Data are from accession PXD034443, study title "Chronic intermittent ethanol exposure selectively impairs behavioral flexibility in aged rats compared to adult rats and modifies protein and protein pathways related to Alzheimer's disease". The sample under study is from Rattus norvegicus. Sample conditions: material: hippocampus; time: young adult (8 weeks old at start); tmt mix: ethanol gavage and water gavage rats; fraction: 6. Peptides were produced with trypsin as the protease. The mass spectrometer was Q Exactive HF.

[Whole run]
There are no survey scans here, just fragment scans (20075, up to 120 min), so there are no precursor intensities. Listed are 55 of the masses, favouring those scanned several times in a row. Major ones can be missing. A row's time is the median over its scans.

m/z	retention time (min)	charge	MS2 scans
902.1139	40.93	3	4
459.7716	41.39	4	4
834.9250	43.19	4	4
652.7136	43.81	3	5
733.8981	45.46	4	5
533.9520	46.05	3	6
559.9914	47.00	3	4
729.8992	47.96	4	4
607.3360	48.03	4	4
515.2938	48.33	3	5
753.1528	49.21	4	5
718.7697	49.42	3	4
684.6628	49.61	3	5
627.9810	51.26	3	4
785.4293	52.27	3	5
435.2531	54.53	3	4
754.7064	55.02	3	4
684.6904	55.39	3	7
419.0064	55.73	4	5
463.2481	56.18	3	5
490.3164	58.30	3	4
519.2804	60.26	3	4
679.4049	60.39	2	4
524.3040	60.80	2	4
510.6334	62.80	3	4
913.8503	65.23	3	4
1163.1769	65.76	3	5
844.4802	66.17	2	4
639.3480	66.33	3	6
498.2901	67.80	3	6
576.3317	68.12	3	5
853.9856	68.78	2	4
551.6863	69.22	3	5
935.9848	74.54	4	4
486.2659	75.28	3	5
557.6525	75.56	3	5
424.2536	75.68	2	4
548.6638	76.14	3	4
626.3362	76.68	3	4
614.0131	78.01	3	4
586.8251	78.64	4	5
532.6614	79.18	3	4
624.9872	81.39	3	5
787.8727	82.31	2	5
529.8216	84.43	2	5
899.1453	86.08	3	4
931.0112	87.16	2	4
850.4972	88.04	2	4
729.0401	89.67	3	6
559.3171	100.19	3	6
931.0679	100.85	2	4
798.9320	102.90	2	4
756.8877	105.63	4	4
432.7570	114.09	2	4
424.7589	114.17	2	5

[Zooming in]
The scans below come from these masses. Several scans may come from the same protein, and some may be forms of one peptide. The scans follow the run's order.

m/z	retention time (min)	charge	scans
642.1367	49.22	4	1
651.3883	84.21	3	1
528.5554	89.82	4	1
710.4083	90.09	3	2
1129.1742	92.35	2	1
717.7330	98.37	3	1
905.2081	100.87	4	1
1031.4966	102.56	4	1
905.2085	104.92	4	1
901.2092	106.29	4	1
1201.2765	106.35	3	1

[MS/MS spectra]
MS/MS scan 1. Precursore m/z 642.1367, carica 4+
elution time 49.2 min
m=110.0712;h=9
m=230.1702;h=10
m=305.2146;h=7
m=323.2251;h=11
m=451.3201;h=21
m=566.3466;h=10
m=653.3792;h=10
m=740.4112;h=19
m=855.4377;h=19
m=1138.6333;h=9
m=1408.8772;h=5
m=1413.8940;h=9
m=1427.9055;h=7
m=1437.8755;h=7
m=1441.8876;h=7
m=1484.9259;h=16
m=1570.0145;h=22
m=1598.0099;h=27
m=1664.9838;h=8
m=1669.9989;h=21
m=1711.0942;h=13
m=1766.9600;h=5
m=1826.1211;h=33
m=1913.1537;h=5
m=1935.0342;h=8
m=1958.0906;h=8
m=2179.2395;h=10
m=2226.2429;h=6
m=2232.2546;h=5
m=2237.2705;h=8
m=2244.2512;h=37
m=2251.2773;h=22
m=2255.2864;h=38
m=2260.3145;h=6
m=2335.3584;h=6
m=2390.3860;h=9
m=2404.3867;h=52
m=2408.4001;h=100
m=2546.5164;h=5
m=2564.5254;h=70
Marked peaks: y1 (451.3201) | y2 (566.3466) | y3 (653.3792) | y4 (740.4112) | y5 (855.4377) | y8 (1138.6333) | b4 (1427.9055) | b5 (1484.9259) | b6 (1598.0099) | b7 (1711.0942) | b8 (1826.1211) | b9 (1913.1537) | a6 (1570.0145) | cleaved tag (305.2146)
ID: (tmtpro)-K(tmtpro)K(tmtpro)EEGIIDSSDK(tmtpro), 99%
Protein: Eukaryotic translation initiation factor 5 (Eif5, Q07205)

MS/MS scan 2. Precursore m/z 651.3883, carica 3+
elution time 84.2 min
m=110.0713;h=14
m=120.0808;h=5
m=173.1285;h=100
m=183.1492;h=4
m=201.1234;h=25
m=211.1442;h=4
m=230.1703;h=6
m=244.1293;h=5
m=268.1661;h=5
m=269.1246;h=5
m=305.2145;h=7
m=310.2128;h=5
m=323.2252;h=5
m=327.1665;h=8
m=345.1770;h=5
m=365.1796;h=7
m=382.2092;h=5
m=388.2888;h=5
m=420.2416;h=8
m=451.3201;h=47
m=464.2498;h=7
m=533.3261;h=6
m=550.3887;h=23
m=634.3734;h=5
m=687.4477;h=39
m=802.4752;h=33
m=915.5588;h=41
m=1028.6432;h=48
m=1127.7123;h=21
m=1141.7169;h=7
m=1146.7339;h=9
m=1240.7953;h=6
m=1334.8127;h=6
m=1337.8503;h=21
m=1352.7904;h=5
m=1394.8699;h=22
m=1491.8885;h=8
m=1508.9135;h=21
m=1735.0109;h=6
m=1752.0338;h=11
Marked peaks: y1 (451.3201) | y2 (550.3887) | y3 (687.4477) | y4 (802.4752) | y5 (915.5588) | y6 (1028.6432) | y7 (1127.7123) | y8 (1240.7953) | y9 (1337.8503) | y10 (1394.8699) | y11 (1508.9135) | y14 (1752.0338) | b2 (201.1234) | b4 (345.1770) | y11-NH3 (1491.8885) | y14-NH3 (1735.0109) | b4-H2O (327.1665) | a2 (173.1285) | PL-CO internal (183.1492) | PL internal (211.1442) | VSG internal (244.1293) | GPL internal (268.1661) | NGP internal (269.1246) | PLV internal (310.2128) | NGPL internal (382.2092) | H immonium (110.0713) | cleaved tag (305.2145)
ID: TVSGVNGPLVILDHVK(tmtpro), 99%
Protein: V-type proton ATPase subunit B, brain isoform (Atp6v1b2, P62815)

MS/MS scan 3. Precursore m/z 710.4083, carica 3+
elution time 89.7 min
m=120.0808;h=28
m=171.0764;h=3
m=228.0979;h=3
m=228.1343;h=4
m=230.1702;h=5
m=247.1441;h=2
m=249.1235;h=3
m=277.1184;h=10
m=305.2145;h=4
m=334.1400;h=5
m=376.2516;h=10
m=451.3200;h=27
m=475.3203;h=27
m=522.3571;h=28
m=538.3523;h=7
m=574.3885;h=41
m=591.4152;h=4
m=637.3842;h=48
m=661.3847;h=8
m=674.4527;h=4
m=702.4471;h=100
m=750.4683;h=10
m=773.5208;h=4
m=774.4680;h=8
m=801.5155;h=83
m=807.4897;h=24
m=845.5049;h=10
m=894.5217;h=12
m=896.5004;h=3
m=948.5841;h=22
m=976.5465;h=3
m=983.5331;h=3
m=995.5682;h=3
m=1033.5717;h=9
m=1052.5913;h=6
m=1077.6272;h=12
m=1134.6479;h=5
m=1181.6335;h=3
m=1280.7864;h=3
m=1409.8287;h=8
Marked peaks: y1 (451.3200) | y2 (522.3571) | y3 (637.3842) | y4 (750.4683) | y5 (807.4897) | y6 (894.5217) | y7 (995.5682) | y8 (1052.5913) | y9 (1181.6335) | b1 (376.2516) | b2 (475.3203) | b3 (574.3885) | b4 (702.4471) | b5 (801.5155) | b6 (948.5841) | b7 (1077.6272) | b8 (1134.6479) | a4 (674.4527) | a5 (773.5208) | VQ internal (228.1343) | VF internal (247.1441) | FE-CO internal (249.1235) | FE internal (277.1184) | FEG internal (334.1400) | F immonium (120.0808) | cleaved tag (305.2145)
ID: (tmtpro)-AVVQVFEGTSGIDAK(tmtpro), 99%
Protein: V-type proton ATPase subunit B, brain isoform (Atp6v1b2, P62815)

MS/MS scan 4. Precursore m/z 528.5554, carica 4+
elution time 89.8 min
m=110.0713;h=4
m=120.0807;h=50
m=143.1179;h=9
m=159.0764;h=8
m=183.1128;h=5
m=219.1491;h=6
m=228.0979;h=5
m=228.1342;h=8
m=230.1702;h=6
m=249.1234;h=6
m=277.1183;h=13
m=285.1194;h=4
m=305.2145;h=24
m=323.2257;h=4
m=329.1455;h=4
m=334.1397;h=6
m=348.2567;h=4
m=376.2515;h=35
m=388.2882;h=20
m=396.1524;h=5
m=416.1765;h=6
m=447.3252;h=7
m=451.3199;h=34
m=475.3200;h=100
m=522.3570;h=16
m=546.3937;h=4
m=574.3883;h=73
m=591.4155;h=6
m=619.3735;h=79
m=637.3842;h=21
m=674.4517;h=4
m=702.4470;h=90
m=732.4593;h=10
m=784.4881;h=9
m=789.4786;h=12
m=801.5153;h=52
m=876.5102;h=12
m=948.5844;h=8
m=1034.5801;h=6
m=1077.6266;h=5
Relative to scan 3, the neutral mass is about 18.01 Da lighter. Shared peaks include that scan's b2, b3, b4, b5, b6, b7, y1 and y2. Moved by the same mass: that scan's y3 to 619.3735, y4 to 732.4593, y5 to 789.4786, y6 to 876.5102, y8 to 1034.5801.
Marked peaks: y1 (451.3199) | y2 (522.3570) | y3 (619.3735) | y4 (732.4593) | y5 (789.4786) | y6 (876.5102) | y8 (1034.5801) | b1 (376.2515) | b2 (475.3200) | b3 (574.3883) | b4 (702.4470) | b5 (801.5153) | b6 (948.5844) | b7 (1077.6266) | b5-NH3 (784.4881) | a1 (348.2567) | a2 (447.3252) | a3 (546.3937) | a4 (674.4517) | GT internal (159.0764) | VQ internal (228.1342) | FE-CO internal (249.1234) | FE internal (277.1183) | FEG internal (334.1397) | F immonium (120.0807) | cleaved tag (305.2145)
ID: (tmtpro)-AVVQVFEGTSGID(-h2o)AK(tmtpro), 85%; none of these, 15%
Protein: V-type proton ATPase subunit B, brain isoform (Atp6v1b2, P62815)

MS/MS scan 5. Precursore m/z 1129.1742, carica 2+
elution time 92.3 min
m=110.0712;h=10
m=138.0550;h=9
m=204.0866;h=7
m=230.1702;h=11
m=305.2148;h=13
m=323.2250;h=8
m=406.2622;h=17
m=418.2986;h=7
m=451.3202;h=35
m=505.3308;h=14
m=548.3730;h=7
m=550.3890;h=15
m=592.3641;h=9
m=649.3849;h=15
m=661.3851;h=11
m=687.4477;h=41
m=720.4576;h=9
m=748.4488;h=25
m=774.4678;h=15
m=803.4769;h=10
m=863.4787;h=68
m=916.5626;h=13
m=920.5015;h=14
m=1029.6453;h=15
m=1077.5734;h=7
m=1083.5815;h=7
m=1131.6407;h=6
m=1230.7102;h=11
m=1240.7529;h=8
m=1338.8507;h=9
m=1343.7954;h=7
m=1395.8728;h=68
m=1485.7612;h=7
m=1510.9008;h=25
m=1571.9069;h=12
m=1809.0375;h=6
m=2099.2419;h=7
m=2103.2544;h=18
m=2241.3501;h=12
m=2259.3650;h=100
Relative to scan 2, this peptide measures about 305.19 Da heavier. Recurring here: that scan's y1, y2 and y3.
Marked peaks: y1 (451.3202) | y2 (550.3890) | y3 (687.4477) | b1 (406.2622) | b2 (505.3308) | b3 (592.3641) | b4 (649.3849) | b5 (748.4488) | b6 (863.4787) | b7 (920.5015) | a5 (720.4576) | H immonium (110.0712) | cleaved tag (305.2148)
ID: (tmtpro)-TVSGVN(deam)GPLVILDHVK(tmtpro), 99%
Protein: V-type proton ATPase subunit B, brain isoform (Atp6v1b2, P62815)

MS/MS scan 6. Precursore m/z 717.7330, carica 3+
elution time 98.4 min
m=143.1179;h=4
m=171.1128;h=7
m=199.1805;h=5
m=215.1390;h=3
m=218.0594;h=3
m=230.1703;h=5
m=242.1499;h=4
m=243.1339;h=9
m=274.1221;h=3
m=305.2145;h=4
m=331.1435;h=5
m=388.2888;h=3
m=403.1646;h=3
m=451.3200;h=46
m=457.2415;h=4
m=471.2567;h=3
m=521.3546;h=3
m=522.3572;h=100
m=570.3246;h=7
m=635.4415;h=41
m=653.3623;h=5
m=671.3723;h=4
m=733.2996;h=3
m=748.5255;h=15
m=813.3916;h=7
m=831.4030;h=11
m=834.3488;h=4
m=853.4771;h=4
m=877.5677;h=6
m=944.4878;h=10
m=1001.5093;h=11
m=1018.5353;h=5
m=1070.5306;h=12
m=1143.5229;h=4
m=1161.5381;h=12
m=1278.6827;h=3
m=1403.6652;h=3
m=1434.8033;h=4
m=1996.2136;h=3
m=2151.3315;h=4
Marked peaks: y1 (451.3200) | y2 (522.3572) | y3 (635.4415) | y4 (748.5255) | y5 (877.5677) | b2 (171.1128) | b3 (242.1499) | b5 (457.2415) | b6 (570.3246) | b7 (671.3723) | b8 (831.4030) | b9 (944.4878) | b10 (1001.5093) | b11 (1161.5381) | b13 (1403.6652) | b7-H2O (653.3623) | b8-H2O (813.3916) | b11-H2O (1143.5229) | a2 (143.1179) | LT internal (215.1390) | GC(cam) internal (218.0594) | LE internal (243.1339) | C(cam)L internal (274.1221) | C(cam)LG internal (331.1435) | C(cam)LE internal (403.1646) | cleaved tag (305.2145)
ID: VAASQLTC(cam)LGC(cam)LELIAK(tmtpro), 99%
Protein: UDP-N-acetylglucosamine--peptide N-acetylglucosaminyltransferase 110 kDa subunit (Ogt, P56558)

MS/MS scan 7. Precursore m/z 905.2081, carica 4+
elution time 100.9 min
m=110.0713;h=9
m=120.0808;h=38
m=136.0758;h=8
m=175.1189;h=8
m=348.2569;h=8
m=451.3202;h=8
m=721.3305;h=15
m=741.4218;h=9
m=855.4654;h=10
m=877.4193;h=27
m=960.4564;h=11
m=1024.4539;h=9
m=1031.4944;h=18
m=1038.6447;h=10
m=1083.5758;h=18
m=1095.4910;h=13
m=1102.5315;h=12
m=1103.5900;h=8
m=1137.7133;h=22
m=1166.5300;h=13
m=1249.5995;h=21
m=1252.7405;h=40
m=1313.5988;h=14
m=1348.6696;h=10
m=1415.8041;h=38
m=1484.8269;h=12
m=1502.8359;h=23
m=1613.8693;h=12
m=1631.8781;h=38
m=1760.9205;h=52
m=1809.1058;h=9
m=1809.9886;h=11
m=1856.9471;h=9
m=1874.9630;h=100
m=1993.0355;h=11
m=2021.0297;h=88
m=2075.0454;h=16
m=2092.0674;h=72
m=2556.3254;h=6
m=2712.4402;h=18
Marked peaks: y1 (175.1189) | y6 (721.3305) | y8 (877.4193) | y9 (1024.4539) | y10 (1095.4910) | y11 (1166.5300) | y12 (1313.5988) | b4 (1038.6447) | b5 (1137.7133) | b6 (1252.7405) | b7 (1415.8041) | b8 (1502.8359) | b9 (1631.8781) | b10 (1760.9205) | b11 (1874.9630) | b14^2 (1103.5900) | y9-CH4SO (960.4564) | y10-CH4SO (1031.4944) | y11-CH4SO (1102.5315) | y12-CH4SO (1249.5995) | y13-CH4SO (1348.6696) | b8-H2O (1484.8269) | b9-H2O (1613.8693) | b11-H2O (1856.9471) | b13-H2O (2075.0454) | F immonium (120.0808) | Y immonium (136.0758)
ID: (tmtpro)-SK(tmtpro)DVVDYSEENFAIVFAAM(ox)GVNMETAR, 99%
Protein: V-type proton ATPase subunit B, brain isoform (Atp6v1b2, P62815)

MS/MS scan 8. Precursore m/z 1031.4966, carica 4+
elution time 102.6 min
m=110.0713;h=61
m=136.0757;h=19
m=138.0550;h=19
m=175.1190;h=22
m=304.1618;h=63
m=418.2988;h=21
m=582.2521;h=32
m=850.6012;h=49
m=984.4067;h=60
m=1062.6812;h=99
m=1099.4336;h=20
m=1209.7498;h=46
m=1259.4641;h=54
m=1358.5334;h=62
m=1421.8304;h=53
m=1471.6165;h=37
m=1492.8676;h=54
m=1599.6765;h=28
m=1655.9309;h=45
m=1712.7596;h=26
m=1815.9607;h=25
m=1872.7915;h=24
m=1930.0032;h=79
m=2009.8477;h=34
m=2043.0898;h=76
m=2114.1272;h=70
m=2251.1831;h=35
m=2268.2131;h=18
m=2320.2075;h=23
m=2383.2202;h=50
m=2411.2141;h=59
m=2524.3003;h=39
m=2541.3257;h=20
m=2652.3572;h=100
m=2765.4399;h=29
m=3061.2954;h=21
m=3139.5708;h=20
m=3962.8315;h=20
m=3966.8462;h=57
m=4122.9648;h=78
Marked peaks: y1 (175.1190) | y2 (304.1618) | y4 (582.2521) | y7 (984.4067) | y8 (1099.4336) | y9 (1259.4641) | y10 (1358.5334) | y11 (1471.6165) | y12 (1599.6765) | y13 (1712.7596) | y14 (1872.7915) | y15 (2009.8477) | y24 (3061.2954) | b1 (418.2988) | b2 (850.6012) | b4 (1062.6812) | b5 (1209.7498) | b7 (1421.8304) | b8 (1492.8676) | b9 (1655.9309) | b10 (1815.9607) | b11 (1930.0032) | b12 (2043.0898) | b13 (2114.1272) | b14 (2251.1831) | b15 (2411.2141) | b16 (2524.3003) | b17 (2652.3572) | b18 (2765.4399) | b21 (3139.5708) | a15 (2383.2202) | p (4122.9648) | H immonium (110.0713) | Y immonium (136.0757)
ID: (tmtpro)-LK(tmtpro)PDFPDAYC(cam)NLAHC(cam)LQIVC(cam)DWTDYDER, 99%
Protein: UDP-N-acetylglucosamine--peptide N-acetylglucosaminyltransferase 110 kDa subunit (Ogt, P56558)

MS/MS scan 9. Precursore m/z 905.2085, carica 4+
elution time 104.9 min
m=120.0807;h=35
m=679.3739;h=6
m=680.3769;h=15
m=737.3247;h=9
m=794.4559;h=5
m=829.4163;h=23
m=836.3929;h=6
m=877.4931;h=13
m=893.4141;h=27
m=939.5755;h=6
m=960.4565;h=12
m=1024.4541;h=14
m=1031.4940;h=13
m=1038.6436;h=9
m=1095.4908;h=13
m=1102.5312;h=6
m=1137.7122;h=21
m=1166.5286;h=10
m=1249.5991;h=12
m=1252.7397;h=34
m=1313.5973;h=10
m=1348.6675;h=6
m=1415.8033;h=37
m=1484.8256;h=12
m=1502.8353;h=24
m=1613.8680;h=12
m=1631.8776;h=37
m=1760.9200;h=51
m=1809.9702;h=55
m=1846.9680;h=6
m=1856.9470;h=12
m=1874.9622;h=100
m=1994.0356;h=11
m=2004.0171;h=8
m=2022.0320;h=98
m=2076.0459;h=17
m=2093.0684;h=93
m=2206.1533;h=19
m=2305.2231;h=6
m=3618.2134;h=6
The same precursor as scan 7, but 4 min later. A modification may sit on another residue here, which would move the fragments between the two sites. Shared peaks include scan 7's b8, b9, b10, b11, y9, y10, y11 and y12.
Marked peaks: y6 (737.3247) | y7 (836.3929) | y8 (893.4141) | y9 (1024.4541) | y10 (1095.4908) | y11 (1166.5286) | y12 (1313.5973) | b3 (939.5755) | b4 (1038.6436) | b5 (1137.7122) | b6 (1252.7397) | b7 (1415.8033) | b8 (1502.8353) | b9 (1631.8776) | b10 (1760.9200) | b11 (1874.9622) | b12 (2022.0320) | b13 (2093.0684) | b14 (2206.1533) | b15 (2305.2231) | y8-CH4SO (829.4163) | y9-CH4SO (960.4565) | y10-CH4SO (1031.4940) | y11-CH4SO (1102.5312) | y12-CH4SO (1249.5991) | y13-CH4SO (1348.6675) | b8-H2O (1484.8256) | b9-H2O (1613.8680) | b11-H2O (1856.9470) | b12-H2O (2004.0171) | b13-NH3 (2076.0459) | a11 (1846.9680) | a12 (1994.0356) | F immonium (120.0807)
ID: (tmtpro)-SK(tmtpro)DVVDYSEENFAIVFAAMGVNM(ox)ETAR, 99%
Protein: V-type proton ATPase subunit B, brain isoform (Atp6v1b2, P62815)

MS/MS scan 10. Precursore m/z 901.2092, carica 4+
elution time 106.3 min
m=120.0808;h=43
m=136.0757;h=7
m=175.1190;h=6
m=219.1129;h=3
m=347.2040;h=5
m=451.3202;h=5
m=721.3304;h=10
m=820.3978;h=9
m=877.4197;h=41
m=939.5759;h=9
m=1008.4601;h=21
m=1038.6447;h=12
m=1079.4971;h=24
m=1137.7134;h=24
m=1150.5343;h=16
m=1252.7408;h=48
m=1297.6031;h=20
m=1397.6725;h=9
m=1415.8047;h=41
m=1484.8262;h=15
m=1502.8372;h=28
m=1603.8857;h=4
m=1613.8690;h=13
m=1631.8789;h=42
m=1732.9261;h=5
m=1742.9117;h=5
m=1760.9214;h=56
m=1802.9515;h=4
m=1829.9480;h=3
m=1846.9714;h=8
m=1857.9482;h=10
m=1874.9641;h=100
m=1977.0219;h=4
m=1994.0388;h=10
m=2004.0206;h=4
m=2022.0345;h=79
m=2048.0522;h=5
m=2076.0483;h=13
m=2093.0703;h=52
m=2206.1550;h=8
Against scan 7, this peptide measures about 16.00 Da lighter. Recurring here: scan 7's b7, b8, b9, b10, b11, y1, y6 and y8. Shifted by that mass: scan 7's y9 to 1008.4601, y10 to 1079.4971, y11 to 1150.5343, y12 to 1297.6031.
Marked peaks: y1 (175.1190) | y3 (347.2040) | y6 (721.3304) | y7 (820.3978) | y8 (877.4197) | y9 (1008.4601) | y10 (1079.4971) | y11 (1150.5343) | y12 (1297.6031) | b3 (939.5759) | b4 (1038.6447) | b5 (1137.7134) | b6 (1252.7408) | b7 (1415.8047) | b8 (1502.8372) | b9 (1631.8789) | b10 (1760.9214) | b11 (1874.9641) | b12 (2022.0345) | b13 (2093.0703) | b14 (2206.1550) | b8-H2O (1484.8262) | b9-H2O (1613.8690) | b10-H2O (1742.9117) | b11-NH3 (1857.9482) | b12-H2O (2004.0206) | b13-NH3 (2076.0483) | a9 (1603.8857) | a10 (1732.9261) | a11 (1846.9714) | a12 (1994.0388) | FA internal (219.1129) | F immonium (120.0808) | Y immonium (136.0757)
ID: (tmtpro)-SK(tmtpro)DVVDYSEENFAIVFAAMGVNMETAR, 99%
Protein: V-type proton ATPase subunit B, brain isoform (Atp6v1b2, P62815)

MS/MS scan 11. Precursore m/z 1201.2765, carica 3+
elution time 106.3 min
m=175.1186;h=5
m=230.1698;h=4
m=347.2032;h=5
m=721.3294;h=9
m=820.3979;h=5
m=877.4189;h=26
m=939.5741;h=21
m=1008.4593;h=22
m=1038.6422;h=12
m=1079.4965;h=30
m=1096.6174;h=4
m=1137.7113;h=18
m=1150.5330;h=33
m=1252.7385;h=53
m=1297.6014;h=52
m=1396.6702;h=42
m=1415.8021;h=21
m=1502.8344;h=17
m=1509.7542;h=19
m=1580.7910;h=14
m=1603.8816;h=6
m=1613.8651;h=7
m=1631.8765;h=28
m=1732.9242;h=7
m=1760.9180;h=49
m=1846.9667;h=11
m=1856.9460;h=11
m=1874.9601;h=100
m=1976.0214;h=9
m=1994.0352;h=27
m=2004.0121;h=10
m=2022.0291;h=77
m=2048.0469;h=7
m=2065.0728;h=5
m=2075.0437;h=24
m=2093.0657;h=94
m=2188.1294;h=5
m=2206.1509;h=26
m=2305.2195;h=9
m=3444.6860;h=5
The same neutral mass as scan 10, in a different charge state and at about the same time. Recurring here: scan 10's y3, y6, y7, y8, y9, y10, y11 and y12.
Marked peaks: y1 (175.1186) | y3 (347.2032) | y6 (721.3294) | y7 (820.3979) | y8 (877.4189) | y9 (1008.4593) | y10 (1079.4965) | y11 (1150.5330) | y12 (1297.6014) | y13 (1396.6702) | y14 (1509.7542) | y15 (1580.7910) | b3 (939.5741) | b4 (1038.6422) | b5 (1137.7113) | b6 (1252.7385) | b7 (1415.8021) | b8 (1502.8344) | b9 (1631.8765) | b10 (1760.9180) | b11 (1874.9601) | b12 (2022.0291) | b13 (2093.0657) | b14 (2206.1509) | b15 (2305.2195) | b9-H2O (1613.8651) | b11-H2O (1856.9460) | b12-H2O (2004.0121) | b13-H2O (2075.0437) | b14-H2O (2188.1294) | a9 (1603.8816) | a10 (1732.9242) | a11 (1846.9667) | a12 (1994.0352) | a13 (2065.0728)
ID: (tmtpro)-SK(tmtpro)DVVDYSEENFAIVFAAMGVNMETAR, 99%
Protein: V-type proton ATPase subunit B, brain isoform (Atp6v1b2, P62815)

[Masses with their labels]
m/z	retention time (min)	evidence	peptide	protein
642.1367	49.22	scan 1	(tmtpro)-K(tmtpro)K(tmtpro)EEGIIDSSDK(tmtpro)	Eif5
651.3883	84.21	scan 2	TVSGVNGPLVILDHVK(tmtpro)	Atp6v1b2
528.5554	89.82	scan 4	(tmtpro)-AVVQVFEGTSGID(-h2o)AK(tmtpro)	Atp6v1b2
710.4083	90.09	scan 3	(tmtpro)-AVVQVFEGTSGIDAK(tmtpro)	Atp6v1b2
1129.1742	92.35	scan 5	(tmtpro)-TVSGVN(deam)GPLVILDHVK(tmtpro)	Atp6v1b2
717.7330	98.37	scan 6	VAASQLTC(cam)LGC(cam)LELIAK(tmtpro)	Ogt
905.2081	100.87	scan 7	(tmtpro)-SK(tmtpro)DVVDYSEENFAIVFAAM(ox)GVNMETAR	Atp6v1b2
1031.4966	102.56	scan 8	(tmtpro)-LK(tmtpro)PDFPDAYC(cam)NLAHC(cam)LQIVC(cam)DWTDYDER	Ogt
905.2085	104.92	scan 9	(tmtpro)-SK(tmtpro)DVVDYSEENFAIVFAAMGVNM(ox)ETAR	Atp6v1b2
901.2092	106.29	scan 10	(tmtpro)-SK(tmtpro)DVVDYSEENFAIVFAAMGVNMETAR	Atp6v1b2
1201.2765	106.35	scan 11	(tmtpro)-SK(tmtpro)DVVDYSEENFAIVFAAMGVNMETAR	Atp6v1b2

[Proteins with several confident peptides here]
- Scans 2, 3, 4, 5, 7, 9, 10 and 11: 3 peptides of V-type proton ATPase subunit B, brain isoform (Atp6v1b2, P62815). These scans cover residues 49-64, 94-108 and 216-242 of its 511 residues.
- Scans 6 and 8: 2 peptides of UDP-N-acetylglucosamine--peptide N-acetylglucosaminyltransferase 110 kDa subunit (Ogt, P56558). These scans cover residues 448-475 and 945-961 of its 1036 residues.